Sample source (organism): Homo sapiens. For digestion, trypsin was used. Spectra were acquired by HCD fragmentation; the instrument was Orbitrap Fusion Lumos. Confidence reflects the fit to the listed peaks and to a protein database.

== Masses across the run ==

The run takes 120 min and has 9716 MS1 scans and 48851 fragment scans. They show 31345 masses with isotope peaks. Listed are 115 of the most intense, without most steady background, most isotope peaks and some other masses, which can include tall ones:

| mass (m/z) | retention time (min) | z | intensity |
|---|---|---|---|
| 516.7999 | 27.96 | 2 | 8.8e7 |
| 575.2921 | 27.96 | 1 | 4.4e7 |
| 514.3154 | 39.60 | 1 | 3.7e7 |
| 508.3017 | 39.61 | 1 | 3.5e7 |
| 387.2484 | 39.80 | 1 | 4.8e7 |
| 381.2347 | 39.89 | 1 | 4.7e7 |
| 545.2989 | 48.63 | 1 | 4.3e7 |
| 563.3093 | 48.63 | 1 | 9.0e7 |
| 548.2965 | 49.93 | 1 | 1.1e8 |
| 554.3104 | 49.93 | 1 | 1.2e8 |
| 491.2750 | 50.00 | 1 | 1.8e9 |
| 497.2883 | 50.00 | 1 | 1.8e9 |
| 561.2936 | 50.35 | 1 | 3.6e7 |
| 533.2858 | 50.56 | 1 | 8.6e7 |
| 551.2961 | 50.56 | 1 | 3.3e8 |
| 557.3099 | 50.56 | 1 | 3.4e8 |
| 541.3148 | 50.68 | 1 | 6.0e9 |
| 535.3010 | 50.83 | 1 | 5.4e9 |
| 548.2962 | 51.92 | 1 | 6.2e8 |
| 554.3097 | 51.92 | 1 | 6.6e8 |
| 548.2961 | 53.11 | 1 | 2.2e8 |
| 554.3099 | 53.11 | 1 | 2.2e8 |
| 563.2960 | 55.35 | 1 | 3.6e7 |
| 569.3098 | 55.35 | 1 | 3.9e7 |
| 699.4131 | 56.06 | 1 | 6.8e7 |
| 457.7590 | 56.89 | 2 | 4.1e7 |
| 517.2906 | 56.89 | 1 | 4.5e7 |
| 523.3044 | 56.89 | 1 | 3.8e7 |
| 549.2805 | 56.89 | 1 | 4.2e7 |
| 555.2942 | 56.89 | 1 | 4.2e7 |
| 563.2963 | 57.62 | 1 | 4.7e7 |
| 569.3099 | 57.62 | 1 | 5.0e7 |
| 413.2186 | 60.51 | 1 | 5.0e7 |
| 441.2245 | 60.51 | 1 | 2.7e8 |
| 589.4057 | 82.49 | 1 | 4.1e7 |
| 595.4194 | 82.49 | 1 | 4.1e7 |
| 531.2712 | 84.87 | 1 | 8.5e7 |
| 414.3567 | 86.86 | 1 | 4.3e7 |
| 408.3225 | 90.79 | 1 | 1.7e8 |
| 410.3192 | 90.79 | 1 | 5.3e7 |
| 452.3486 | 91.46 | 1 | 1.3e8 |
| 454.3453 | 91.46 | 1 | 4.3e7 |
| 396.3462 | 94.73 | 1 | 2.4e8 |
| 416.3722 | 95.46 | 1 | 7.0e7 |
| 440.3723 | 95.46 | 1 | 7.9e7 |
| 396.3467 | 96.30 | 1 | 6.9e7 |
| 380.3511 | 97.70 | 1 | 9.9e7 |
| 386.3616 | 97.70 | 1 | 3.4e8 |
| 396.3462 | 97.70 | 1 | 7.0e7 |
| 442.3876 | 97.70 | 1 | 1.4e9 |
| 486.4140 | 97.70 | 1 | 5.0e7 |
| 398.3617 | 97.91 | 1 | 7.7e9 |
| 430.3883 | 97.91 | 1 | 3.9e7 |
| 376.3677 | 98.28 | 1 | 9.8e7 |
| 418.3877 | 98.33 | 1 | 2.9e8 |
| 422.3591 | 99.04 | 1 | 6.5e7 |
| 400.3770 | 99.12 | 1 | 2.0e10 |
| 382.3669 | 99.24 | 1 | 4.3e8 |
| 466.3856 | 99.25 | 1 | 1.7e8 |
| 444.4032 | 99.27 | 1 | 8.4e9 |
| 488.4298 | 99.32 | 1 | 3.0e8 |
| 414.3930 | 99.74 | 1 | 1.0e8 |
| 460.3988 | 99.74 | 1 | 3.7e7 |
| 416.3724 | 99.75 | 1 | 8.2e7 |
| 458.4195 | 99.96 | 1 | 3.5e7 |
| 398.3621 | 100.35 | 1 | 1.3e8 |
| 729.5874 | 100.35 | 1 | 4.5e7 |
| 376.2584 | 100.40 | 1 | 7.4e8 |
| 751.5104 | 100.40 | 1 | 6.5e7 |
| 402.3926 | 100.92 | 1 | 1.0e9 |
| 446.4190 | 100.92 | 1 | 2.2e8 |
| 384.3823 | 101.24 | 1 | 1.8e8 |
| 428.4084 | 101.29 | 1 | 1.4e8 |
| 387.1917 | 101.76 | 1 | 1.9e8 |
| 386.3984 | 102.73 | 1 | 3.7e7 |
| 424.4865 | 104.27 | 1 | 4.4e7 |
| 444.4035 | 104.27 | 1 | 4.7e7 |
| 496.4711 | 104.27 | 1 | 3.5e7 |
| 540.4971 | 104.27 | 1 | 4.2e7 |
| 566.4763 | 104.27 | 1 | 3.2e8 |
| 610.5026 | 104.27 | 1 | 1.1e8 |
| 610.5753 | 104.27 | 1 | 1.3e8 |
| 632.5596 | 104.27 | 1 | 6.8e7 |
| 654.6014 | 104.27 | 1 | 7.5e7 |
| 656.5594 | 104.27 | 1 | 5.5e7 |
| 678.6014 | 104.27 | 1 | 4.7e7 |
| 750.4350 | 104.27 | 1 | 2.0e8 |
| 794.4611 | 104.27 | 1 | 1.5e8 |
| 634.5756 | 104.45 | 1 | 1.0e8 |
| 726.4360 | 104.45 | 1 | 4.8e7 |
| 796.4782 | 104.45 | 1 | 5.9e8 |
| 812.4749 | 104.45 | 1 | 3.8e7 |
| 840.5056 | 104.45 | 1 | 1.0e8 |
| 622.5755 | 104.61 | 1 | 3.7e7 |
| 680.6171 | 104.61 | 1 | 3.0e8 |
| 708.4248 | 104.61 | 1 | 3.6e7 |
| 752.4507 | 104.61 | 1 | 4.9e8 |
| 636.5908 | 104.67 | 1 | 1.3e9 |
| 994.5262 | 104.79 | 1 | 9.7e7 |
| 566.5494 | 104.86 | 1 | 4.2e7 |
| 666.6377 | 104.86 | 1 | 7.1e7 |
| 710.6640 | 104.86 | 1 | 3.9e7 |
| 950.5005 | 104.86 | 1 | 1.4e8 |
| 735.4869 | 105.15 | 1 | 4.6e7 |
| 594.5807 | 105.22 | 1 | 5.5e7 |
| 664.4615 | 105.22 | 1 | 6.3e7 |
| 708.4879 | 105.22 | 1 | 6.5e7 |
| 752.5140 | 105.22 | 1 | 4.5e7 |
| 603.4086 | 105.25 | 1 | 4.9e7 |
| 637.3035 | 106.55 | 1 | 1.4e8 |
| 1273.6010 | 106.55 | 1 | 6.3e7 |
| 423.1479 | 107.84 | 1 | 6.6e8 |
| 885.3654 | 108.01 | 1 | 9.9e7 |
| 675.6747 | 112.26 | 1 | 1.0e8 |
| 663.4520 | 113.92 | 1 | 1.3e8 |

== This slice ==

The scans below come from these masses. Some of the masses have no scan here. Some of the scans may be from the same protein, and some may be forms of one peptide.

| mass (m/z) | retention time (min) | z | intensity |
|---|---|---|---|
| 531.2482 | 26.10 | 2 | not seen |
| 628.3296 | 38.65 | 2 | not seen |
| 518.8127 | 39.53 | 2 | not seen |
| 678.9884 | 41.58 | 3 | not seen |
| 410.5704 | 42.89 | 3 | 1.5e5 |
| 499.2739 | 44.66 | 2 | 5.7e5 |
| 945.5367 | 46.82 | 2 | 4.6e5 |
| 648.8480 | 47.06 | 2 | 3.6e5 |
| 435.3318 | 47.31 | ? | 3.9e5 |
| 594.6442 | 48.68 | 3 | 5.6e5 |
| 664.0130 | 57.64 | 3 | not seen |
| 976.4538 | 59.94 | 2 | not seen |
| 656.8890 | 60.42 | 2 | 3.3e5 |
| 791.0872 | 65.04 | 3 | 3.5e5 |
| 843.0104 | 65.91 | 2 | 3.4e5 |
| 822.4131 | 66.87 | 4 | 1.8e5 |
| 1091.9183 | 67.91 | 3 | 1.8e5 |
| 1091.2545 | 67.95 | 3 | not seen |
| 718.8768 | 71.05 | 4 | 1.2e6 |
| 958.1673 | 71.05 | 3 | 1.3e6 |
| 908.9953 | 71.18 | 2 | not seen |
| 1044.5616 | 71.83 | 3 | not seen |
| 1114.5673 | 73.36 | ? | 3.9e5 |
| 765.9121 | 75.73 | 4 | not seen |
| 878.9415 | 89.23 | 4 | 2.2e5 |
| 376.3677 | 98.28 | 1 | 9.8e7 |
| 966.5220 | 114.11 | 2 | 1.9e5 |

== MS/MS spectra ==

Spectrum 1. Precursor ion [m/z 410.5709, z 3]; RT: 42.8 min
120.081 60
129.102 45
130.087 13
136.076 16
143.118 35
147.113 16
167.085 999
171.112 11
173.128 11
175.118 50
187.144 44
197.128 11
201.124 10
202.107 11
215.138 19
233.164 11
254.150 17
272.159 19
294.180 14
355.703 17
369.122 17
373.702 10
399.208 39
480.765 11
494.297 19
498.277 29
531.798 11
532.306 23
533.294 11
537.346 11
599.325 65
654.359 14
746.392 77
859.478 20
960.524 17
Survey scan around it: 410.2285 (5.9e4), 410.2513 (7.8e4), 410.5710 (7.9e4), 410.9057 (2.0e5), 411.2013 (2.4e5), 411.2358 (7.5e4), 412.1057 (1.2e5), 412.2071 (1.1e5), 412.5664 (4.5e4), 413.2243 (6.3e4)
Proposed peptide: VGITLFTVSHR
Estimated confidence: confident
Also possible: n/a
Protein: ATP-binding cassette sub-family D member 3 (ABCD3, P28288)
What each peak is:
120.081 60 imm. F
129.102 45 a2
130.087 13 none
136.076 16 none
143.118 35 none
147.113 16 none
167.085 999 none
171.112 11 none
173.128 11 none
175.118 50 y1
187.144 44 none
197.128 11 none
201.124 10 none
202.107 11 none
215.138 19 none
233.164 11 none
254.150 17 int GIT-H2O
272.159 19 int GIT
294.180 14 none
355.703 17 none
369.122 17 none
373.702 10 y6++
399.208 39 y3
480.765 11 y8++
494.297 19 none
498.277 29 y4
531.798 11 none
532.306 23 none
533.294 11 none
537.346 11 none
599.325 65 y5
654.359 14 none
746.392 77 y6
859.478 20 y7
960.524 17 y8

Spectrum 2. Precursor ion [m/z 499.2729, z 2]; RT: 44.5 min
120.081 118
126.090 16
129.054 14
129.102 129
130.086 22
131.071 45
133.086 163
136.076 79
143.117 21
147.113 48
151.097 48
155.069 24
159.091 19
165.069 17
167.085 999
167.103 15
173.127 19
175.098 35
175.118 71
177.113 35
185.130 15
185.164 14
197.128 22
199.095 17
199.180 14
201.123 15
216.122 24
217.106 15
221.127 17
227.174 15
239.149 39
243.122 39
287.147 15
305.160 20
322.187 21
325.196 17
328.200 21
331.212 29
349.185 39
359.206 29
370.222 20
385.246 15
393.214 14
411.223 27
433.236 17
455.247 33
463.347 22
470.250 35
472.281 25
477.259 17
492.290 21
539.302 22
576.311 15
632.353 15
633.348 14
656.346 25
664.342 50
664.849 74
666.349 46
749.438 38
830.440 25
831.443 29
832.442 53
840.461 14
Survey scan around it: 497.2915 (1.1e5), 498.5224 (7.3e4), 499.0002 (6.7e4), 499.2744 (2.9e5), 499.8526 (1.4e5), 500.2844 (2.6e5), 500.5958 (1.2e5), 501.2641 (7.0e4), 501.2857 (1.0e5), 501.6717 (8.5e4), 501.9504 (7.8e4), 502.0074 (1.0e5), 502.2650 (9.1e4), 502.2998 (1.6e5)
Proposed peptide: unassigned

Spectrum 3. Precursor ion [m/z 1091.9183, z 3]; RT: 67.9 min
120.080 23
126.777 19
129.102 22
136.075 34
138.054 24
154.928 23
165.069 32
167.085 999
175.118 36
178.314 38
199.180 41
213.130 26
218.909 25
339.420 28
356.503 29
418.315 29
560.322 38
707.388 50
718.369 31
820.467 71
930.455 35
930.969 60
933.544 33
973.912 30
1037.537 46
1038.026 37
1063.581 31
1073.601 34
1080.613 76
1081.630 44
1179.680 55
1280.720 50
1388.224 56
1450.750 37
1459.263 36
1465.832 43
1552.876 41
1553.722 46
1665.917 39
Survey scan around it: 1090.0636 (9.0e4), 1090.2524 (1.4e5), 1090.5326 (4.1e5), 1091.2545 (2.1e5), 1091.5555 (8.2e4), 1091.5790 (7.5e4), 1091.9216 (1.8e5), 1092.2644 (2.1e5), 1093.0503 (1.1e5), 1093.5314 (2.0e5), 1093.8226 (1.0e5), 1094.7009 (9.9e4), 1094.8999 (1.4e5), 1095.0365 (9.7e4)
Proposed peptide: LLQAATNYHNGHTGQLSAITVFLLFGGSLAR isolated at M+3
Estimated confidence: tentative
Also possible: LLQAATNYHN(deam)GHTGQLSAITVFLLFGGSLAR isolated at M+2 [doubtful]; LLQAATN(deam)YHNGHTGQLSAITVFLLFGGSLAR isolated at M+2 [doubtful]
Protein: Mannose-P-dolichol utilization defect 1 protein (MPDU1, O75352)
What each peak is, assuming the first:
120.080 23 imm. F
126.777 19 none
129.102 22 none
136.075 34 imm. Y
138.054 24 none
154.928 23 none
165.069 32 none
167.085 999 none
175.118 36 y1
178.314 38 none
199.180 41 a2
213.130 26 none
218.909 25 none
339.420 28 none
356.503 29 none
418.315 29 none
560.322 38 y6
707.388 50 y7
718.369 31 none
820.467 71 y8
930.455 35 b18-H2O++
930.969 60 none
933.544 33 y9
973.912 30 none
1037.537 46 b20-H2O++
1038.026 37 b20-NH3++
1063.581 31 y10-NH3
1073.601 34 none
1080.613 76 y10
1081.630 44 none
1179.680 55 y11
1280.720 50 y12
1388.224 56 none
1450.750 37 none
1459.263 36 none
1465.832 43 none
1552.876 41 none
1553.722 46 none
1665.917 39 none

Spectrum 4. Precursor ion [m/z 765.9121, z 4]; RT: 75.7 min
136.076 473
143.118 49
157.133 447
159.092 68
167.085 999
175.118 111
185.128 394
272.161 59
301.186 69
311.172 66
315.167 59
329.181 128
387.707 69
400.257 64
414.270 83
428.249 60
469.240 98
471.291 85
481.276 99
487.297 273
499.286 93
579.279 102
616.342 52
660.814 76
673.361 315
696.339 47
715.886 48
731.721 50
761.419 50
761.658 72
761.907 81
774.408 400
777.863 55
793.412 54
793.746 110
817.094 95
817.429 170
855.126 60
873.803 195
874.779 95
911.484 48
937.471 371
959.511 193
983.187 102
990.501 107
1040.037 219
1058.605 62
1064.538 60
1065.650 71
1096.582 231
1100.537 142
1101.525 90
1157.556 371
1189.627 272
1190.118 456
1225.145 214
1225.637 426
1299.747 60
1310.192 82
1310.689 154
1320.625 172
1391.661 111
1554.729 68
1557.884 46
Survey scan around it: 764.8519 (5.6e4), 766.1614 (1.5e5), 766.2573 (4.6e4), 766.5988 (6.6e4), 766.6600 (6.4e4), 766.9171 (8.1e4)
Proposed peptide: IASGLGLAWIVGRVLYAYGYYTGEPSKR
Estimated confidence: confident
Also possible: n/a
Protein: Glutathione S-transferase 3, mitochondrial (MGST3, O14880)
What each peak is:
136.076 473 imm. Y
143.118 49 none
157.133 447 a2
159.092 68 imm. W
167.085 999 none
175.118 111 y1
185.128 394 b2
272.161 59 b3
301.186 69 a4
311.172 66 b4-H2O
315.167 59 int SGLG
329.181 128 b4
387.707 69 y7++
400.257 64 none
414.270 83 none
428.249 60 none
469.240 98 y8++
471.291 85 a6
481.276 99 b6-H2O
487.297 273 y4
499.286 93 b6
579.279 102 y10++
616.342 52 y5
660.814 76 y11++
673.361 315 y6
696.339 47 y12++
715.886 48 none
731.721 50 none
761.419 50 precursor-H2O++++
761.658 72 precursor-NH3++++
761.907 81 precursor-NH3++++ 13C
774.408 400 y7
777.863 55 y13++
793.412 54 y20+++
793.746 110 y20+++ 13C
817.094 95 y21+++
817.429 170 y21+++ 13C
855.126 60 none
873.803 195 y23+++
874.779 95 none
911.484 48 y24+++
937.471 371 y8
959.511 193 y26+++
983.187 102 y27+++
990.501 107 y17++
1040.037 219 y18++
1058.605 62 none
1064.538 60 none
1065.650 71 none
1096.582 231 y19++
1100.537 142 y9
1101.525 90 none
1157.556 371 y10
1189.627 272 y20++
1190.118 456 y20++ 13C
1225.145 214 y21++
1225.637 426 y21++ 13C
1299.747 60 none
1310.192 82 y23++
1310.689 154 y23++ 13C
1320.625 172 y11
1391.661 111 y12
1554.729 68 y13
1557.884 46 none

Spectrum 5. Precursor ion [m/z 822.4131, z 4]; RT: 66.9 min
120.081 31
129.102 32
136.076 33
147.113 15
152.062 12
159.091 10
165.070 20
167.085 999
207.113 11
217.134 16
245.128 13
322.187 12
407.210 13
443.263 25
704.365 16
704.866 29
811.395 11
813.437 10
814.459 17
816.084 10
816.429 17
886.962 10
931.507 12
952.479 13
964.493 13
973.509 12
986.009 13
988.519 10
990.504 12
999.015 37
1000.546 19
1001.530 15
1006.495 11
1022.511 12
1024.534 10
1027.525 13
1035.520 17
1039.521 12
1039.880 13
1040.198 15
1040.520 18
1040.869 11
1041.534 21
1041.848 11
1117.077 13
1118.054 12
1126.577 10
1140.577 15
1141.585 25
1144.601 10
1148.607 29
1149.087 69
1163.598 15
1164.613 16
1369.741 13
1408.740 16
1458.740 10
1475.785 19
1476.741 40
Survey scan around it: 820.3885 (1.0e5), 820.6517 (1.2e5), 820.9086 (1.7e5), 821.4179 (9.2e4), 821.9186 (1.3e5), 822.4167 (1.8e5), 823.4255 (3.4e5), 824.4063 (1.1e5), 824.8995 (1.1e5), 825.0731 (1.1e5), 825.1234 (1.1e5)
Proposed peptide: no confident match

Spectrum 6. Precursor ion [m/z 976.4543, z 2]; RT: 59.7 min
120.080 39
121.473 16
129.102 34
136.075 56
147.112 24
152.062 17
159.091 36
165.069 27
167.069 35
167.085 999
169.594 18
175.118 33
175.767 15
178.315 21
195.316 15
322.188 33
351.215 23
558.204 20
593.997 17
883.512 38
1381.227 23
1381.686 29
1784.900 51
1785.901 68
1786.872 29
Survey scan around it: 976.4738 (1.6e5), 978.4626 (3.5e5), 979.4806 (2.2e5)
Proposed peptide: no peptide assigned

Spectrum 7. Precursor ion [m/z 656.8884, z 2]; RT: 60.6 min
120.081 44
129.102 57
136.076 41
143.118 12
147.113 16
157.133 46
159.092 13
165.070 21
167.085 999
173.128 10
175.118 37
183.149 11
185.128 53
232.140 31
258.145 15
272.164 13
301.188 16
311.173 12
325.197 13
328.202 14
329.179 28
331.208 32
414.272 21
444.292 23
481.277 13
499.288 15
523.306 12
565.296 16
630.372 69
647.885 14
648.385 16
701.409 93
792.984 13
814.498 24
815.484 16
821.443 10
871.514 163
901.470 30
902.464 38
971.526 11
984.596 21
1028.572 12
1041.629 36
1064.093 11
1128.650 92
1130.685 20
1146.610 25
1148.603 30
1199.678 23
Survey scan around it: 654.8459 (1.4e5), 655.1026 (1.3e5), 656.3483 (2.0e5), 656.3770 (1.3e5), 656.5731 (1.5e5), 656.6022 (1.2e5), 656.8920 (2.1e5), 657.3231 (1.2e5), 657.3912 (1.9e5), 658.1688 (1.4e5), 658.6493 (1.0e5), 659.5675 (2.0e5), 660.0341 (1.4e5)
Relative to scan 4, the neutral mass is about 1747.86 Da lighter. Shared peaks include scan 4's b2, b3, b4, b6 and y1.
Proposed peptide: IASGLGLAWIVGR
Estimated confidence: confident
Also possible: n/a
Protein: Glutathione S-transferase 3, mitochondrial (MGST3, O14880)
What each peak is:
120.081 44 none
129.102 57 none
136.076 41 none
143.118 12 none
147.113 16 none
157.133 46 a2
159.092 13 imm. W
165.070 21 none
167.085 999 none
173.128 10 none
175.118 37 y1
183.149 11 none
185.128 53 b2
232.140 31 y2
258.145 15 int SGL
272.164 13 b3
301.188 16 a4
311.173 12 b4-H2O
325.197 13 none
328.202 14 none
329.179 28 b4
331.208 32 y3
414.272 21 none
444.292 23 y4
481.277 13 b6-H2O
499.288 15 b6
523.306 12 none
565.296 16 none
630.372 69 y5
647.885 14 precursor-H2O++
648.385 16 precursor-H2O++ 13C
701.409 93 y6
792.984 13 none
814.498 24 y7
815.484 16 none
821.443 10 none
871.514 163 y8
901.470 30 none
902.464 38 none
971.526 11 none
984.596 21 y9
1028.572 12 none
1041.629 36 y10
1064.093 11 none
1128.650 92 y11
1130.685 20 none
1146.610 25 none
1148.603 30 none
1199.678 23 y12

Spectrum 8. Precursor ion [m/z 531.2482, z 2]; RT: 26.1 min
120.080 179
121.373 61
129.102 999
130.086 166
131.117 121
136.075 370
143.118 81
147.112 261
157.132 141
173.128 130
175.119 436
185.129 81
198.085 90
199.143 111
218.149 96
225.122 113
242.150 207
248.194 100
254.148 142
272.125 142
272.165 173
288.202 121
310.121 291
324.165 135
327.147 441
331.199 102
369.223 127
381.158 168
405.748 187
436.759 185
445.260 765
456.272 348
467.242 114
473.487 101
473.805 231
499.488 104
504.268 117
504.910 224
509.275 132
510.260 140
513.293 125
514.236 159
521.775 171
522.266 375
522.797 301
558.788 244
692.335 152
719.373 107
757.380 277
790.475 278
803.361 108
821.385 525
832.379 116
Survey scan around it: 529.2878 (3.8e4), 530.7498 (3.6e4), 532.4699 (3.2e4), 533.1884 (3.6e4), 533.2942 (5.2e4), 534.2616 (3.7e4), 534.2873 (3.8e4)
Proposed peptide: no reliable match

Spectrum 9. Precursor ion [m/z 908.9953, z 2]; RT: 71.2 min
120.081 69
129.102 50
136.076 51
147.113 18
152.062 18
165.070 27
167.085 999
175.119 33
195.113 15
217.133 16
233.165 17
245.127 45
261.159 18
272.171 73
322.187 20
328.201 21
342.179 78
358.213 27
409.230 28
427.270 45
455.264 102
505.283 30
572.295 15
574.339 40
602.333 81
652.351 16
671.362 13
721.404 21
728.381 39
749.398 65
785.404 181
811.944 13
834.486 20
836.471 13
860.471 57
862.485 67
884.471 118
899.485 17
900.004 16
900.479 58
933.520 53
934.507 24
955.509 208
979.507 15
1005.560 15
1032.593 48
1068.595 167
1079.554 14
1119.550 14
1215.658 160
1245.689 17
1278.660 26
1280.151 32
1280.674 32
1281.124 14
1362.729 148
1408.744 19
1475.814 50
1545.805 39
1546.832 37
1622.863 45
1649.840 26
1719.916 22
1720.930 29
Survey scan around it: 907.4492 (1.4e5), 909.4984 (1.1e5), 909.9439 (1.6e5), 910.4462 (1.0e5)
Proposed peptide: PPFLFFLAVGGVYHPR
Estimated confidence: confident
Also possible: n/a
Protein: Glutathione S-transferase 3, mitochondrial (MGST3, O14880)
What each peak is:
120.081 69 imm. F
129.102 50 none
136.076 51 imm. Y
147.113 18 none
152.062 18 none
165.070 27 none
167.085 999 none
175.119 33 y1
195.113 15 b2
217.133 16 int PF-CO
233.165 17 int FL-CO
245.127 45 int PF
261.159 18 int FL
272.171 73 y2
322.187 20 none
328.201 21 none
342.179 78 b3
358.213 27 int PFL
409.230 28 y3
427.270 45 a4
455.264 102 b4
505.283 30 int PFLF
572.295 15 y4
574.339 40 a5
602.333 81 b5
652.351 16 int PFLFF
671.362 13 y5
721.404 21 a6
728.381 39 y6
749.398 65 b6
785.404 181 y7
811.944 13 y14++
834.486 20 a7
836.471 13 none
860.471 57 y15++
862.485 67 b7
884.471 118 y8
899.485 17 none
900.004 16 none
900.479 58 precursor-NH3++
933.520 53 b8
934.507 24 none
955.509 208 y9
979.507 15 none
1005.560 15 none
1032.593 48 b9
1068.595 167 y10
1079.554 14 none
1119.550 14 none
1215.658 160 y11
1245.689 17 b12
1278.660 26 none
1280.151 32 none
1280.674 32 none
1281.124 14 none
1362.729 148 y12
1408.744 19 none
1475.814 50 y13
1545.805 39 b14
1546.832 37 none
1622.863 45 y14
1649.840 26 none
1719.916 22 y15
1720.930 29 y15 13C

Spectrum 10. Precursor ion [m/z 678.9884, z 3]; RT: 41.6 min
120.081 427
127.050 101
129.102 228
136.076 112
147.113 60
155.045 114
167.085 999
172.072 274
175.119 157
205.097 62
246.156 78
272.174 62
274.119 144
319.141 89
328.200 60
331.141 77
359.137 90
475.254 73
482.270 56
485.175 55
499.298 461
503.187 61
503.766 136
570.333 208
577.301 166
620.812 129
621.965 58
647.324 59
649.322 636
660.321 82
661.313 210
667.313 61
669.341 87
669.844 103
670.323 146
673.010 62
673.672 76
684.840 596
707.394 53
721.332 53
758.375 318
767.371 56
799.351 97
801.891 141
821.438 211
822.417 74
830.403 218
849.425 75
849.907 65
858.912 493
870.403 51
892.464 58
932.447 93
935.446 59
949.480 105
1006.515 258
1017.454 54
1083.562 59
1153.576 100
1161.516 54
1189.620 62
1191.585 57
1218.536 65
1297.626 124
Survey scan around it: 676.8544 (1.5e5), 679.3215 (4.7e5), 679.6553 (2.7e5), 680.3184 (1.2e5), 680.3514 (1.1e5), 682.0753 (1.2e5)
Proposed peptide: GNFGGSFAGSFGGAGGHAPGVAR
Estimated confidence: confident
Also possible: n/a
Protein: Heterogeneous nuclear ribonucleoprotein M (HNRNPM, P52272)
What each peak is:
120.081 427 imm. F
127.050 101 none
129.102 228 none
136.076 112 none
147.113 60 none
155.045 114 b2-NH3
167.085 999 none
172.072 274 b2
175.119 157 y1
205.097 62 int FG
246.156 78 y2
272.174 62 none
274.119 144 none
319.141 89 b3
328.200 60 y3-NH3
331.141 77 none
359.137 90 b4-NH3
475.254 73 y11++
482.270 56 y5-NH3
485.175 55 none
499.298 461 y5
503.187 61 b6-NH3
503.766 136 y12++
570.333 208 y6
577.301 166 y13++
620.812 129 y14++
621.965 58 y21+++
647.324 59 none
649.322 636 y15++
660.321 82 none
661.313 210 none
667.313 61 none
669.341 87 none
669.844 103 none
670.323 146 none
673.010 62 none
673.672 76 none
684.840 596 y16++
707.394 53 y7
721.332 53 none
758.375 318 y17++
767.371 56 none
799.351 97 none
801.891 141 y18++
821.438 211 y9
822.417 74 none
830.403 218 y19++
849.425 75 none
849.907 65 y20-H2O++
858.912 493 y20++
870.403 51 none
892.464 58 none
932.447 93 y21++
935.446 59 none
949.480 105 none
1006.515 258 y12
1017.454 54 none
1083.562 59 none
1153.576 100 y13
1161.516 54 none
1189.620 62 none
1191.585 57 none
1218.536 65 none
1297.626 124 none

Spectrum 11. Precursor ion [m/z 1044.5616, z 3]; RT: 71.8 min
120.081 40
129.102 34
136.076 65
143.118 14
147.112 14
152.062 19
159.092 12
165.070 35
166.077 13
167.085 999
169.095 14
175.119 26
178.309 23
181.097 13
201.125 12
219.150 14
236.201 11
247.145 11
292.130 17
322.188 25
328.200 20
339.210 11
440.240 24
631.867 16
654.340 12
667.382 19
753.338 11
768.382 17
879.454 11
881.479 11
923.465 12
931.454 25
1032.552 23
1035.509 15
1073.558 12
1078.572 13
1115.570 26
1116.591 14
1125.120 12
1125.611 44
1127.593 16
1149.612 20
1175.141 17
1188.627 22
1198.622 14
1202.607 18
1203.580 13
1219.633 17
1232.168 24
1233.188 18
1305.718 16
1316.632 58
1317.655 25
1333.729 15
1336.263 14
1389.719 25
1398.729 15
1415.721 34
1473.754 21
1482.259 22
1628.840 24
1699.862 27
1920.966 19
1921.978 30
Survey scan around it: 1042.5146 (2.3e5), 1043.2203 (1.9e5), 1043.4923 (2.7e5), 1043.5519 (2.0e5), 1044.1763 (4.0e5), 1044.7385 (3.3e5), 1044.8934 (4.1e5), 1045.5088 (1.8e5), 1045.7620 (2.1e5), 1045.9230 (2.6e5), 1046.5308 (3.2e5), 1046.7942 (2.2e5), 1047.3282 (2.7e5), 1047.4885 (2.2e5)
Proposed peptide: VFESIGKFGLALAVAGGVVNSALYNVDAGHR
Estimated confidence: confident
Also possible: n/a
Protein: Prohibitin 1 (PHB1, P35232)
What each peak is:
120.081 40 imm. F
129.102 34 none
136.076 65 imm. Y
143.118 14 none
147.112 14 none
152.062 19 none
159.092 12 none
165.070 35 none
166.077 13 none
167.085 999 none
169.095 14 none
175.119 26 y1
178.309 23 none
181.097 13 none
201.125 12 none
219.150 14 a2
236.201 11 none
247.145 11 b2
292.130 17 none
322.188 25 none
328.200 20 none
339.210 11 none
440.240 24 y4
631.867 16 b12++
654.340 12 y6
667.382 19 b13++
753.338 11 none
768.382 17 y7
879.454 11 none
881.479 11 none
923.465 12 none
931.454 25 y8
1032.552 23 none
1035.509 15 none
1073.558 12 none
1078.572 13 none
1115.570 26 y10
1116.591 14 none
1125.120 12 none
1125.611 44 none
1127.593 16 none
1149.612 20 b11
1175.141 17 none
1188.627 22 none
1198.622 14 none
1202.607 18 y11
1203.580 13 none
1219.633 17 none
1232.168 24 none
1233.188 18 none
1305.718 16 none
1316.632 58 y12
1317.655 25 none
1333.729 15 b13
1336.263 14 none
1389.719 25 none
1398.729 15 none
1415.721 34 y13
1473.754 21 none
1482.259 22 none
1628.840 24 y16
1699.862 27 y17
1920.966 19 none
1921.978 30 none

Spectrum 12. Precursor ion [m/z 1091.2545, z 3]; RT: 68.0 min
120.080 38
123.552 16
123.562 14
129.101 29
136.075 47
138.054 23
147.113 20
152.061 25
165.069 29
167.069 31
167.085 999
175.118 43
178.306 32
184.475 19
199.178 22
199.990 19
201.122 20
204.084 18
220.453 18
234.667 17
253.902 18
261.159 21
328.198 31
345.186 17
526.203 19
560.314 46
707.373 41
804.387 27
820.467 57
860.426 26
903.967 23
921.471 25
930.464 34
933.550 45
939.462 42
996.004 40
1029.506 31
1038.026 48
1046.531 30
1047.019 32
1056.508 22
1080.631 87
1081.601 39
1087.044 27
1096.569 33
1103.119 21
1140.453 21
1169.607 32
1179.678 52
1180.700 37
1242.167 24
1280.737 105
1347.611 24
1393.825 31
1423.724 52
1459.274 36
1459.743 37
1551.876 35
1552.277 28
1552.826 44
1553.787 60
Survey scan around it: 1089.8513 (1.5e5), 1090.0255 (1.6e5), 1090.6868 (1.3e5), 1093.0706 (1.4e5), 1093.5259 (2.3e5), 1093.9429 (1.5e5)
Proposed peptide: LLQAATNYHNGHTGQLSAITVFLLFGGSLAR isolated at M+1
Estimated confidence: fairly confident
Also possible: n/a
Protein: Mannose-P-dolichol utilization defect 1 protein (MPDU1, O75352)
What each peak is:
120.080 38 imm. F
123.552 16 none
123.562 14 none
129.101 29 none
136.075 47 imm. Y
138.054 23 none
147.113 20 none
152.061 25 none
165.069 29 none
167.069 31 none
167.085 999 none
175.118 43 y1
178.306 32 none
184.475 19 none
199.178 22 a2
199.990 19 none
201.122 20 none
204.084 18 none
220.453 18 none
234.667 17 none
253.902 18 none
261.159 21 none
328.198 31 none
345.186 17 y7-H2O++
526.203 19 none
560.314 46 y6
707.373 41 y7
804.387 27 none
820.467 57 y8
860.426 26 b16++
903.967 23 none
921.471 25 none
930.464 34 b18-H2O++
933.550 45 y9
939.462 42 b18++
996.004 40 b19++
1029.506 31 none
1038.026 48 b20-NH3++
1046.531 30 b20++
1047.019 32 none
1056.508 22 none
1080.631 87 y10
1081.601 39 none
1087.044 27 b21-H2O++
1096.569 33 none
1103.119 21 none
1140.453 21 none
1169.607 32 b22++
1179.678 52 y11
1180.700 37 none
1242.167 24 none
1280.737 105 y12
1347.611 24 none
1393.825 31 y13
1423.724 52 none
1459.274 36 none
1459.743 37 none
1551.876 35 y15
1552.277 28 none
1552.826 44 none
1553.787 60 none

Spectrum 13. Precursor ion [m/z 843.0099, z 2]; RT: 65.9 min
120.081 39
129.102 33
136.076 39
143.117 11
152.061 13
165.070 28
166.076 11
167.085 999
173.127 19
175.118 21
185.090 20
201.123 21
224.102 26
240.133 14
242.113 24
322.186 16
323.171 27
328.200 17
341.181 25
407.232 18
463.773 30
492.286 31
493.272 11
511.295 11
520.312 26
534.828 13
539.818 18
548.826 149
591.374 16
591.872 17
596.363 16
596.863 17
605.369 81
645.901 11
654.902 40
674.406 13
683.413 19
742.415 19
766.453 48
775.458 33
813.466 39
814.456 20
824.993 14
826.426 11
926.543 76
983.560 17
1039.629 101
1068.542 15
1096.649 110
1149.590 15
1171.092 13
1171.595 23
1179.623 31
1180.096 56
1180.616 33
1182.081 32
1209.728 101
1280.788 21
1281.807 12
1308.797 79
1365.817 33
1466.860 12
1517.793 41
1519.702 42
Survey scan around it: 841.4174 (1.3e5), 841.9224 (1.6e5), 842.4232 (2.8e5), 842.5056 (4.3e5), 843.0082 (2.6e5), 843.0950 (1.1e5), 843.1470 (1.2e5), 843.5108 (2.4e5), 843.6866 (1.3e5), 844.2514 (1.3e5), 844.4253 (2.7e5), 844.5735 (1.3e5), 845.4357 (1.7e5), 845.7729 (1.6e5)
Proposed peptide: SRGALGSIALLGLVGTTV
Estimated confidence: fairly confident
Also possible: n/a
Protein: Glutathione S-transferase 3, mitochondrial (MGST3, O14880)
What each peak is:
120.081 39 none
129.102 33 none
136.076 39 none
143.117 11 none
152.061 13 none
165.070 28 none
166.076 11 none
167.085 999 none
173.127 19 none
175.118 21 none
185.090 20 none
201.123 21 y2-H2O
224.102 26 none
240.133 14 none
242.113 24 none
322.186 16 none
323.171 27 none
328.200 17 none
341.181 25 none
407.232 18 b9++
463.773 30 b10++
492.286 31 none
493.272 11 none
511.295 11 none
520.312 26 b11++
534.828 13 none
539.818 18 b12-H2O++
548.826 149 b12++
591.374 16 none
591.872 17 none
596.363 16 b13-H2O++
596.863 17 b13-H2O++ 13C
605.369 81 b13++
645.901 11 b14-H2O++
654.902 40 b14++
674.406 13 b15-H2O++
683.413 19 b15++
742.415 19 b8
766.453 48 none
775.458 33 b17-H2O++
813.466 39 none
814.456 20 none
824.993 14 none
826.426 11 none
926.543 76 b10
983.560 17 none
1039.629 101 b11
1068.542 15 none
1096.649 110 b12
1149.590 15 none
1171.092 13 none
1171.595 23 none
1179.623 31 none
1180.096 56 none
1180.616 33 none
1182.081 32 none
1209.728 101 b13
1280.788 21 none
1281.807 12 none
1308.797 79 b14
1365.817 33 b15
1466.860 12 b16
1517.793 41 none
1519.702 42 none

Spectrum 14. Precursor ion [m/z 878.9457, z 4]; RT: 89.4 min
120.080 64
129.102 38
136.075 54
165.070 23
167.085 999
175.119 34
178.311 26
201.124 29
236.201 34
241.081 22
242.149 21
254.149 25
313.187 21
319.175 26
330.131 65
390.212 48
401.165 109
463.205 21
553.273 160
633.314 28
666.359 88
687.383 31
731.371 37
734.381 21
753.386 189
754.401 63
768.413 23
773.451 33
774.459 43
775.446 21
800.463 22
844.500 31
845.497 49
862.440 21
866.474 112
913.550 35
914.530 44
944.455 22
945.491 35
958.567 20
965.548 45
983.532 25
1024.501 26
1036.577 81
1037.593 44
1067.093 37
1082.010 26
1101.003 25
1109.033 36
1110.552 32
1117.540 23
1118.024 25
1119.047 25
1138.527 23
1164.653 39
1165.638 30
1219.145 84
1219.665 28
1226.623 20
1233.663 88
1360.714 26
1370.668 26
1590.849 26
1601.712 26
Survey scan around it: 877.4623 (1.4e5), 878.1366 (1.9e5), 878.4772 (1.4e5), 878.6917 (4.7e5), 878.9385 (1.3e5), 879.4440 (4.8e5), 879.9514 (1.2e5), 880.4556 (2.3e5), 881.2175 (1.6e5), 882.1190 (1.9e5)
Proposed peptide: EKMTQIM(ox)FEAFNTPAM(ox)YVAIQAVLSLYASGR
Estimated confidence: leaning
Also possible: EKM(ox)TQIM(ox)FEAFNTPAMYVAIQAVLSLYASGR [doubtful]; EKM(ox)TQIMFEAFNTPAM(ox)YVAIQAVLSLYASGR [doubtful]
Protein: Beta-actin-like protein 2 (ACTBL2, Q562R1)
What each peak is, assuming the first:
120.080 64 imm. F
129.102 38 none
136.075 54 imm. Y
165.070 23 none
167.085 999 none
175.119 34 y1
178.311 26 none
201.124 29 none
236.201 34 none
241.081 22 none
242.149 21 none
254.149 25 none
313.187 21 int AIQ
319.175 26 y3
330.131 65 none
390.212 48 y4
401.165 109 none
463.205 21 none
553.273 160 y5
633.314 28 none
666.359 88 y6
687.383 31 none
731.371 37 b6
734.381 21 none
753.386 189 y7
754.401 63 none
768.413 23 none
773.451 33 none
774.459 43 none
775.446 21 none
800.463 22 none
844.500 31 none
845.497 49 none
862.440 21 none
866.474 112 y8
913.550 35 none
914.530 44 none
944.455 22 none
945.491 35 none
958.567 20 none
965.548 45 y9
983.532 25 none
1024.501 26 none
1036.577 81 y10
1037.593 44 none
1067.093 37 none
1082.010 26 none
1101.003 25 none
1109.033 36 none
1110.552 32 none
1117.540 23 none
1118.024 25 none
1119.047 25 none
1138.527 23 none
1164.653 39 y11
1165.638 30 none
1219.145 84 none
1219.665 28 none
1226.623 20 none
1233.663 88 none
1360.714 26 none
1370.668 26 none
1590.849 26 none
1601.712 26 none

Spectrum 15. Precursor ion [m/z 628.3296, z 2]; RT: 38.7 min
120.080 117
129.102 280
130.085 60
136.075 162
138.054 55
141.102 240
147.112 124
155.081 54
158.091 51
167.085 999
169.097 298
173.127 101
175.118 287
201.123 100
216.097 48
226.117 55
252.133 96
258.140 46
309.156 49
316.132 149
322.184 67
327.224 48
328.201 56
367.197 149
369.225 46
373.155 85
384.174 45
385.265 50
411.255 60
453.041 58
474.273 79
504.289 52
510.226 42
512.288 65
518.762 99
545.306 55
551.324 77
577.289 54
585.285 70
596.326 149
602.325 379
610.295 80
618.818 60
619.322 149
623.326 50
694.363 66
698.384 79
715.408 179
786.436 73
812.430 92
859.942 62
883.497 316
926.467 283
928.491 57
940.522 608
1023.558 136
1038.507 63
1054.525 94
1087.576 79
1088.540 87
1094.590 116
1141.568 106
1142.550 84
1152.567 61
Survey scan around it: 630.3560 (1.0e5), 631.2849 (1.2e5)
Proposed peptide: PAM(ox)GPALGAGIER
Estimated confidence: confident
Also possible: n/a
Protein: Heterogeneous nuclear ribonucleoprotein M (HNRNPM, P52272)
What each peak is:
120.080 117 none
129.102 280 none
130.085 60 none
136.075 162 none
138.054 55 none
141.102 240 a2
147.112 124 none
155.081 54 none
158.091 51 y1-NH3
167.085 999 none
169.097 298 b2
173.127 101 none
175.118 287 y1
201.123 100 none
216.097 48 none
226.117 55 int GPA
252.133 96 b3-CH4SO
258.140 46 none
309.156 49 b4-CH4SO
316.132 149 b3
322.184 67 none
327.224 48 none
328.201 56 none
367.197 149 none
369.225 46 none
373.155 85 b4
384.174 45 none
385.265 50 none
411.255 60 none
453.041 58 none
474.273 79 y4
504.289 52 none
510.226 42 none
512.288 65 none
518.762 99 none
545.306 55 y5
551.324 77 none
577.289 54 none
585.285 70 none
596.326 149 precursor-CH4SO++
602.325 379 y6
610.295 80 none
618.818 60 none
619.322 149 precursor-H2O++
623.326 50 none
694.363 66 none
698.384 79 y7-NH3
715.408 179 y7
786.436 73 y8
812.430 92 none
859.942 62 none
883.497 316 y9
926.467 283 none
928.491 57 none
940.522 608 y10
1023.558 136 y11-CH4SO
1038.507 63 none
1054.525 94 none
1087.576 79 none
1088.540 87 none
1094.590 116 y12-CH4SO
1141.568 106 y12-NH3
1142.550 84 none
1152.567 61 none

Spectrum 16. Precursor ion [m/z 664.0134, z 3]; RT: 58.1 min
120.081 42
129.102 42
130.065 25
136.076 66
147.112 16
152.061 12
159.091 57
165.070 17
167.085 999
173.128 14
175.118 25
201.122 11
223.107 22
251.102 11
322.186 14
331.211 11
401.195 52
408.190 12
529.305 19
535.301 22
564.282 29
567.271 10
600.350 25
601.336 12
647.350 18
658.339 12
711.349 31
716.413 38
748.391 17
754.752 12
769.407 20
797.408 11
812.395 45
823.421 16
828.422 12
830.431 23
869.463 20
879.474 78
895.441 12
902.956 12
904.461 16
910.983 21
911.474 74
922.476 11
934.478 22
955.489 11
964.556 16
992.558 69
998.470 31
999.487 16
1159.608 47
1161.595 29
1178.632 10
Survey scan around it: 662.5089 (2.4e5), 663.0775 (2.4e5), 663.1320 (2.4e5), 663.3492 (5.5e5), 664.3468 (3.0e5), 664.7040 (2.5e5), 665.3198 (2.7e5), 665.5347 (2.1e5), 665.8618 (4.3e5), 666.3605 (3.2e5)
Proposed peptide: RPVYSLYIWTFGVNM(ox)K
Estimated confidence: confident
Also possible: n/a
Protein: Phosphatidylserine decarboxylase proenzyme, mitochondrial (PISD, Q9UG56)
What each peak is:
120.081 42 imm. F
129.102 42 y1-H2O
130.065 25 none
136.076 66 imm. Y
147.112 16 y1
152.061 12 none
159.091 57 imm. W
165.070 17 none
167.085 999 none
173.128 14 none
175.118 25 none
201.122 11 none
223.107 22 none
251.102 11 none
322.186 14 none
331.211 11 none
401.195 52 none
408.190 12 y3
529.305 19 none
535.301 22 none
564.282 29 y5
567.271 10 none
600.350 25 none
601.336 12 none
647.350 18 y6-CH4SO
658.339 12 precursor-NH3+++
711.349 31 y6
716.413 38 b6
748.391 17 none
754.752 12 none
769.407 20 none
797.408 11 none
812.395 45 y7
823.421 16 none
828.422 12 none
830.431 23 none
869.463 20 none
879.474 78 b7
895.441 12 none
902.956 12 none
904.461 16 none
910.983 21 none
911.474 74 none
922.476 11 b15++
934.478 22 y8-CH4SO
955.489 11 none
964.556 16 a8
992.558 69 b8
998.470 31 y8
999.487 16 none
1159.608 47 none
1161.595 29 b9-NH3
1178.632 10 b9

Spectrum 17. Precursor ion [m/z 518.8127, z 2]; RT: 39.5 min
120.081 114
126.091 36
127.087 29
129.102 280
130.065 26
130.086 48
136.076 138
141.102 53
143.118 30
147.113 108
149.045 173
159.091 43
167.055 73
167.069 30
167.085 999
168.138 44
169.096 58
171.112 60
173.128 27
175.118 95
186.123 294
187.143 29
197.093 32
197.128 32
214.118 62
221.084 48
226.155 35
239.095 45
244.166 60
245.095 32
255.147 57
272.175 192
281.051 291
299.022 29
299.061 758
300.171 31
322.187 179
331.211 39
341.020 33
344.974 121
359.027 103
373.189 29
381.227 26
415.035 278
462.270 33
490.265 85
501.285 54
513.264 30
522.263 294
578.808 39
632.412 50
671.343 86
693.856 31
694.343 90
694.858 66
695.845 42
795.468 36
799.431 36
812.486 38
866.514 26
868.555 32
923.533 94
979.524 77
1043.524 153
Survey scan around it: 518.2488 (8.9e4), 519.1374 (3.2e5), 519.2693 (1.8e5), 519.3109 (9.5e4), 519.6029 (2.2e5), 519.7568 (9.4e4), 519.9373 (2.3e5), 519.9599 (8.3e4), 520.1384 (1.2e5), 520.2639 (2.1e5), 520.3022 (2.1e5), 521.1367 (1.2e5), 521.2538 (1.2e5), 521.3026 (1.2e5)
Proposed peptide: IGAYFLKPK
Estimated confidence: fairly confident
Also possible: n/a
Protein: WD repeat-containing protein 36 (WDR36, Q8NI36)
What each peak is:
120.081 114 imm. F
126.091 36 none
127.087 29 none
129.102 280 y1-H2O
130.065 26 none
130.086 48 y1-NH3
136.076 138 imm. Y
141.102 53 none
143.118 30 a2
147.113 108 y1
149.045 173 none
159.091 43 none
167.055 73 none
167.069 30 none
167.085 999 none
168.138 44 none
169.096 58 none
171.112 60 b2
173.128 27 none
175.118 95 none
186.123 294 none
187.143 29 none
197.093 32 none
197.128 32 none
214.118 62 none
221.084 48 none
226.155 35 y2-H2O
239.095 45 none
244.166 60 y2
245.095 32 none
255.147 57 none
272.175 192 none
281.051 291 none
299.022 29 none
299.061 758 none
300.171 31 none
322.187 179 none
331.211 39 none
341.020 33 none
344.974 121 none
359.027 103 none
373.189 29 none
381.227 26 none
415.035 278 none
462.270 33 y8++
490.265 85 none
501.285 54 none
513.264 30 none
522.263 294 none
578.808 39 none
632.412 50 y5
671.343 86 none
693.856 31 none
694.343 90 none
694.858 66 none
695.845 42 none
795.468 36 y6
799.431 36 none
812.486 38 none
866.514 26 y7
868.555 32 none
923.533 94 y8
979.524 77 none
1043.524 153 none

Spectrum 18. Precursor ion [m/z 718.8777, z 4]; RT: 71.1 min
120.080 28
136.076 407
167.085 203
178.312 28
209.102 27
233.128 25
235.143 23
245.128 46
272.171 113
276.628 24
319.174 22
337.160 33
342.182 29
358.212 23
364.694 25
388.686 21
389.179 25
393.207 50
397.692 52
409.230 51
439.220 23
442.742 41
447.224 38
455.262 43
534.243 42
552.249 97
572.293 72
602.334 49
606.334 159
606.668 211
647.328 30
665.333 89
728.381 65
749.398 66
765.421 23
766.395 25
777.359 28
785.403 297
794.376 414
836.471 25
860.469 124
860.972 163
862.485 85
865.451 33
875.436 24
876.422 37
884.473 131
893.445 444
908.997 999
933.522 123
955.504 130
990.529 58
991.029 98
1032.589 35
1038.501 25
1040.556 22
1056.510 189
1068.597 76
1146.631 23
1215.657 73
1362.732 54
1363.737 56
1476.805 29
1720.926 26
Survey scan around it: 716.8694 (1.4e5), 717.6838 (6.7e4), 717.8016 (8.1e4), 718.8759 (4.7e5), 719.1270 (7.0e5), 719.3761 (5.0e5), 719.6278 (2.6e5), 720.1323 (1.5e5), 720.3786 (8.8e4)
Against scan 9, the neutral mass is about 1055.51 Da heavier. Recurring here: that scan's y6, y7, y8, y9, y10, y11, y12 and y15++.
Proposed peptide: AHQNTLEVYPPFLFFLAVGGVYHPR
Estimated confidence: confident
Also possible: n/a
Protein: Glutathione S-transferase 3, mitochondrial (MGST3, O14880)
What each peak is:
120.080 28 imm. F
136.076 407 imm. Y
167.085 203 none
178.312 28 none
209.102 27 b2
233.128 25 none
235.143 23 none
245.128 46 int PF
272.171 113 y2
276.628 24 b5++
319.174 22 y9+++
337.160 33 b3
342.182 29 int PPF
358.212 23 int PFL
364.694 25 y6++
388.686 21 b7-H2O++
389.179 25 b7-NH3++
393.207 50 y7++
397.692 52 b7++
409.230 51 y3
439.220 23 none
442.742 41 y8++
447.224 38 b8++
455.262 43 int PPFL
534.243 42 b5-H2O
552.249 97 b5
572.293 72 y4
602.334 49 int PPFLF
606.334 159 y16+++
606.668 211 y16+++ 13C
647.328 30 b6-H2O
665.333 89 b6
728.381 65 y6
749.398 66 int PPFLFF
765.421 23 none
766.395 25 none
777.359 28 b7-NH3
785.403 297 y7
794.376 414 b7
836.471 25 none
860.469 124 y15++
860.972 163 y15++ 13C
862.485 85 none
865.451 33 a8
875.436 24 b8-H2O
876.422 37 b8-NH3
884.473 131 y8
893.445 444 b8
908.997 999 y16++
933.522 123 none
955.504 130 y9
990.529 58 y17++
991.029 98 y17++ 13C
1032.589 35 none
1038.501 25 b9-H2O
1040.556 22 none
1056.510 189 b9
1068.597 76 y10
1146.631 23 none
1215.657 73 y11
1362.732 54 y12
1363.737 56 y12 13C
1476.805 29 none
1720.926 26 none

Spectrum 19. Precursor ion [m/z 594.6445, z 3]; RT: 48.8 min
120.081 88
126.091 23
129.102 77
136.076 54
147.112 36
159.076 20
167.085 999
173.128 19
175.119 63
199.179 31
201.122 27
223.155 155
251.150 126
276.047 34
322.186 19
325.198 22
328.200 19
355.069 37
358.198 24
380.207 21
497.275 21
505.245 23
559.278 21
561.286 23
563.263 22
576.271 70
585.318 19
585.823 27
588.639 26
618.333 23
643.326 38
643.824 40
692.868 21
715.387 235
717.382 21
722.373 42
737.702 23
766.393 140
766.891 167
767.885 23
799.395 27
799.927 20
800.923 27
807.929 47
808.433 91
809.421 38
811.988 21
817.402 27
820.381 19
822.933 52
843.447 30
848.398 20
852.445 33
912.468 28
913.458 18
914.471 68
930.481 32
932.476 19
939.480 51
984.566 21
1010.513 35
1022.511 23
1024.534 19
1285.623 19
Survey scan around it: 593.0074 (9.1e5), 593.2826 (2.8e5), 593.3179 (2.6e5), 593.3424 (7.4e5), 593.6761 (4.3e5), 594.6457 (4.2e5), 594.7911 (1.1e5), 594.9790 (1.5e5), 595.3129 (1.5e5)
Proposed peptide: HIFVFQASHPLSWGR
Estimated confidence: confident
Also possible: n/a
Protein: Phosphatidylserine synthase 1 (PTDSS1, P48651)
What each peak is:
120.081 88 imm. F
126.091 23 none
129.102 77 none
136.076 54 none
147.112 36 none
159.076 20 none
167.085 999 none
173.128 19 none
175.119 63 y1
199.179 31 none
201.122 27 none
223.155 155 a2
251.150 126 b2
276.047 34 none
322.186 19 none
325.198 22 none
328.200 19 none
355.069 37 none
358.198 24 y6++
380.207 21 b3-H2O
497.275 21 none
505.245 23 y4
559.278 21 none
561.286 23 none
563.263 22 none
576.271 70 none
585.318 19 none
585.823 27 none
588.639 26 precursor-H2O+++
618.333 23 y5
643.326 38 y11++
643.824 40 y11++ 13C
692.868 21 none
715.387 235 y6
717.382 21 none
722.373 42 none
737.702 23 none
766.393 140 y13++
766.891 167 b13-H2O++
767.885 23 none
799.395 27 none
799.927 20 none
800.923 27 none
807.929 47 none
808.433 91 none
809.421 38 none
811.988 21 none
817.402 27 none
820.381 19 none
822.933 52 y14++
843.447 30 b7
848.398 20 none
852.445 33 y7
912.468 28 b8-H2O
913.458 18 b8-NH3
914.471 68 none
930.481 32 b8
932.476 19 none
939.480 51 y8
984.566 21 none
1010.513 35 y9
1022.511 23 none
1024.534 19 none
1285.623 19 none

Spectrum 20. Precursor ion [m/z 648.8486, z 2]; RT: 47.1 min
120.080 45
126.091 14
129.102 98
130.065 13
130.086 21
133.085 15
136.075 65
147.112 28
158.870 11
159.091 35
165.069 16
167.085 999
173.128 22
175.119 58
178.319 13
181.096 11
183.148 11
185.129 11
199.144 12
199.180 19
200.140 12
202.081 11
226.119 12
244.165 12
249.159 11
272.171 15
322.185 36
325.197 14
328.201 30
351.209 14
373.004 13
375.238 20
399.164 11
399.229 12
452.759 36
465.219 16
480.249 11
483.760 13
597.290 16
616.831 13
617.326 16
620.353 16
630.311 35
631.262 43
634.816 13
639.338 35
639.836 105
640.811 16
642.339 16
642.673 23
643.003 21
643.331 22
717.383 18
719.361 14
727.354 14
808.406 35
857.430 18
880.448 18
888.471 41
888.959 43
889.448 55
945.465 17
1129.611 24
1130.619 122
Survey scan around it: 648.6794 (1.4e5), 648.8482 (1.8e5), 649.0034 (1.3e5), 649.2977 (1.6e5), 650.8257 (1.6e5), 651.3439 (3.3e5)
Proposed peptide: unknown

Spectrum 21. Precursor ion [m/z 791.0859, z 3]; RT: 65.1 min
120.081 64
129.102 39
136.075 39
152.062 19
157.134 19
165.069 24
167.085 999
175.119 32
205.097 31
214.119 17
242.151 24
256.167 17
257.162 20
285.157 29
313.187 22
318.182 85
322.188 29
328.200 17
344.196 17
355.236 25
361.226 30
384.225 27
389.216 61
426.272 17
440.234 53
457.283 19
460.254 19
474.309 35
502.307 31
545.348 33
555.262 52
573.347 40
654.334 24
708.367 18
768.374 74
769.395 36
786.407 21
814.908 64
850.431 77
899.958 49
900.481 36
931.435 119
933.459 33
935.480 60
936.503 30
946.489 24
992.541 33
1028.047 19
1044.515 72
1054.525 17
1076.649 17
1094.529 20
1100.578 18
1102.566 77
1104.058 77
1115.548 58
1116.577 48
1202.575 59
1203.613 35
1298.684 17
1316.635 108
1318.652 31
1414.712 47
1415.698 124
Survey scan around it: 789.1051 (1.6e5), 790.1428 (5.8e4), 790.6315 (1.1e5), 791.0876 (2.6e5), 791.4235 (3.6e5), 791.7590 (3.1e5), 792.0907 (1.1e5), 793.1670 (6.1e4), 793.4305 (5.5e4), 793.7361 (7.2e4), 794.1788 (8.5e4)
Compared with scan 11, this peptide measures about 760.43 Da lighter. The peaks in common include scan 11's y1, y4, y6, y7, y8, y10, y12 and y13.
Proposed peptide: FGLALAVAGGVVNSALYNVDAGHR
Estimated confidence: confident
Also possible: n/a
Protein: Prohibitin 1 (PHB1, P35232)
What each peak is:
120.081 64 imm. F
129.102 39 none
136.075 39 imm. Y
152.062 19 none
157.134 19 none
165.069 24 none
167.085 999 none
175.119 32 y1
205.097 31 b2
214.119 17 int VN
242.151 24 int GLA
256.167 17 int ALA
257.162 20 none
285.157 29 int VAGG
313.187 22 int VVN
318.182 85 b3
322.188 29 none
328.200 17 none
344.196 17 none
355.236 25 int GLAL
361.226 30 a4
384.225 27 none
389.216 61 b4
426.272 17 none
440.234 53 y4
457.283 19 none
460.254 19 none
474.309 35 a5
502.307 31 b5
545.348 33 none
555.262 52 y5
573.347 40 b6
654.334 24 y6
708.367 18 y13++
768.374 74 y7
769.395 36 none
786.407 21 y15++
814.908 64 y16++
850.431 77 y17++
899.958 49 y18++
900.481 36 none
931.435 119 y8
933.459 33 none
935.480 60 y19++
936.503 30 none
946.489 24 none
992.541 33 none
1028.047 19 none
1044.515 72 y9
1054.525 17 none
1076.649 17 none
1094.529 20 none
1100.578 18 none
1102.566 77 none
1104.058 77 none
1115.548 58 y10
1116.577 48 none
1202.575 59 y11
1203.613 35 none
1298.684 17 none
1316.635 108 y12
1318.652 31 none
1414.712 47 none
1415.698 124 y13

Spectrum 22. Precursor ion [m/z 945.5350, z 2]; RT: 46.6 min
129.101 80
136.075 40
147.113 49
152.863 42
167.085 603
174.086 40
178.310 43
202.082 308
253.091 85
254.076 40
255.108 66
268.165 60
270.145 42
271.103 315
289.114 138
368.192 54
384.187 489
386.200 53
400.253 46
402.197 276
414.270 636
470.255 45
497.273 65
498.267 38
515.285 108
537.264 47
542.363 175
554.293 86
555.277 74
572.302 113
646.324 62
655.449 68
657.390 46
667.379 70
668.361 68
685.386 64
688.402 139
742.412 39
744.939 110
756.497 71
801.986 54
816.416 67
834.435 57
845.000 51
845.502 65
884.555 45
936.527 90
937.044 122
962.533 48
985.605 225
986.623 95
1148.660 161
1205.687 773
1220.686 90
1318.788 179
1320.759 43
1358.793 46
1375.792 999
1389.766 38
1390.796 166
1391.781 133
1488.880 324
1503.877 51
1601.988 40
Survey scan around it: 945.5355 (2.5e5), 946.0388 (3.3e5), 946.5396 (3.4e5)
Proposed peptide: none found

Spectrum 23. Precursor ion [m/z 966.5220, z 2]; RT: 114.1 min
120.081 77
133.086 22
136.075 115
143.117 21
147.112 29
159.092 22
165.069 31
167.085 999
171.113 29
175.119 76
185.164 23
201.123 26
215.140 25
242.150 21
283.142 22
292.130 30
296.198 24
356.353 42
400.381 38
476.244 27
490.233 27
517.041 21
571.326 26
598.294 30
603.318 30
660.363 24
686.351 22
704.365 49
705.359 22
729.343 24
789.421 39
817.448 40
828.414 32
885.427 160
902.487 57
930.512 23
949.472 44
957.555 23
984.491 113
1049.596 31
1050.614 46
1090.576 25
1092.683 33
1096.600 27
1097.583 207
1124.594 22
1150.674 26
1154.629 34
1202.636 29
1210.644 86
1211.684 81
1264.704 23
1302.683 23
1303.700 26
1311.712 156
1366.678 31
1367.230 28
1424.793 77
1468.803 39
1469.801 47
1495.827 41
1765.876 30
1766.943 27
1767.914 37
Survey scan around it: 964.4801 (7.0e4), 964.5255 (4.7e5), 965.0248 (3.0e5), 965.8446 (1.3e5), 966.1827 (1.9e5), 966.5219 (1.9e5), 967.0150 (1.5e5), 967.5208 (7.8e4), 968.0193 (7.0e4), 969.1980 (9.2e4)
Proposed peptide: TSTFALTIIVGVMFFER
Estimated confidence: confident
Also possible: n/a
Protein: Cytochrome b-c1 complex subunit 9 (UQCR10, Q9UDW1)
What each peak is:
120.081 77 imm. F
133.086 22 none
136.075 115 none
143.117 21 none
147.112 29 none
159.092 22 none
165.069 31 none
167.085 999 none
171.113 29 none
175.119 76 y1
185.164 23 none
201.123 26 none
215.140 25 none
242.150 21 none
283.142 22 none
292.130 30 none
296.198 24 none
356.353 42 none
400.381 38 none
476.244 27 none
490.233 27 b5-H2O
517.041 21 none
571.326 26 none
598.294 30 y4
603.318 30 b6-H2O
660.363 24 none
686.351 22 none
704.365 49 b7-H2O
705.359 22 none
729.343 24 y5
789.421 39 none
817.448 40 b8-H2O
828.414 32 y6
885.427 160 y7
902.487 57 none
930.512 23 b9-H2O
949.472 44 none
957.555 23 none
984.491 113 y8
1049.596 31 none
1050.614 46 none
1090.576 25 none
1092.683 33 none
1096.600 27 none
1097.583 207 y9
1124.594 22 none
1150.674 26 none
1154.629 34 none
1202.636 29 none
1210.644 86 y10
1211.684 81 none
1264.704 23 none
1302.683 23 none
1303.700 26 none
1311.712 156 y11
1366.678 31 none
1367.230 28 none
1424.793 77 y12
1468.803 39 none
1469.801 47 none
1495.827 41 y13
1765.876 30 none
1766.943 27 none
1767.914 37 none

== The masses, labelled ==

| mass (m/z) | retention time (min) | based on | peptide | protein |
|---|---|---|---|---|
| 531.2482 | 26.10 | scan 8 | no label | - |
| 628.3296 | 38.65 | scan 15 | PAM(ox)GPALGAGIER | HNRNPM |
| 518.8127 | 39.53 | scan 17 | IGAYFLKPK | WDR36 |
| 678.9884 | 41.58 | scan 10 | GNFGGSFAGSFGGAGGHAPGVAR | HNRNPM |
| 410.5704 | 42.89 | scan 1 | VGITLFTVSHR | ABCD3 |
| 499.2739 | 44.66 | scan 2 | no label | - |
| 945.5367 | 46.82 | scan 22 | no label | - |
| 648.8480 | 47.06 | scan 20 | no label | - |
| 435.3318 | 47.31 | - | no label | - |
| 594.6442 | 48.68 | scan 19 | HIFVFQASHPLSWGR | PTDSS1 |
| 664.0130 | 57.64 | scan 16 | RPVYSLYIWTFGVNM(ox)K | PISD |
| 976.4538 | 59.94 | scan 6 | no label | - |
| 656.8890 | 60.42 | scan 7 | IASGLGLAWIVGR | MGST3 |
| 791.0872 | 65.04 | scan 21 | FGLALAVAGGVVNSALYNVDAGHR | PHB1 |
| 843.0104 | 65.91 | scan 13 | SRGALGSIALLGLVGTTV | MGST3 |
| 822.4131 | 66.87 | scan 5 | no label | - |
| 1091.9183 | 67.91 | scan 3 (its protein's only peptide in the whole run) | LLQAATNYHNGHTGQLSAITVFLLFGGSLAR isolated at M+3 (uncertain) | MPDU1 (rests on one peptide) |
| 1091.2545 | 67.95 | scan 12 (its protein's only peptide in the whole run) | LLQAATNYHNGHTGQLSAITVFLLFGGSLAR isolated at M+1 | MPDU1 (rests on one peptide) |
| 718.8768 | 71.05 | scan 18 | AHQNTLEVYPPFLFFLAVGGVYHPR | MGST3 |
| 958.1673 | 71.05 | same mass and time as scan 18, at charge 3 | AHQNTLEVYPPFLFFLAVGGVYHPR | MGST3 |
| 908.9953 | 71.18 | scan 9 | PPFLFFLAVGGVYHPR | MGST3 |
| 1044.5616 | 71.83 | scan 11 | VFESIGKFGLALAVAGGVVNSALYNVDAGHR | PHB1 |
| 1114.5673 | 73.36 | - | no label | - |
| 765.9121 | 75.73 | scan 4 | IASGLGLAWIVGRVLYAYGYYTGEPSKR | MGST3 |
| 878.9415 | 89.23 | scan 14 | EKMTQIM(ox)FEAFNTPAM(ox)YVAIQAVLSLYASGR (site uncertain) | ACTBL2 |
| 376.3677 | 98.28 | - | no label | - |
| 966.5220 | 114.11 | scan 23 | TSTFALTIIVGVMFFER | UQCR10 |

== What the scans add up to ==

- Scans 4, 7, 9, 13 and 18: 5 peptides of Glutathione S-transferase 3, mitochondrial (MGST3, O14880). These scans cover residues 60-130 of its 152 residues.
- Scans 10 and 15: 2 peptides of Heterogeneous nuclear ribonucleoprotein M (HNRNPM, P52272). These scans cover residues 594-606 and 628-650 of its 730 residues.
- Scans 11 and 21: 2 peptides of Prohibitin 1 (PHB1, P35232). These scans cover residues 5-35 of its 272 residues.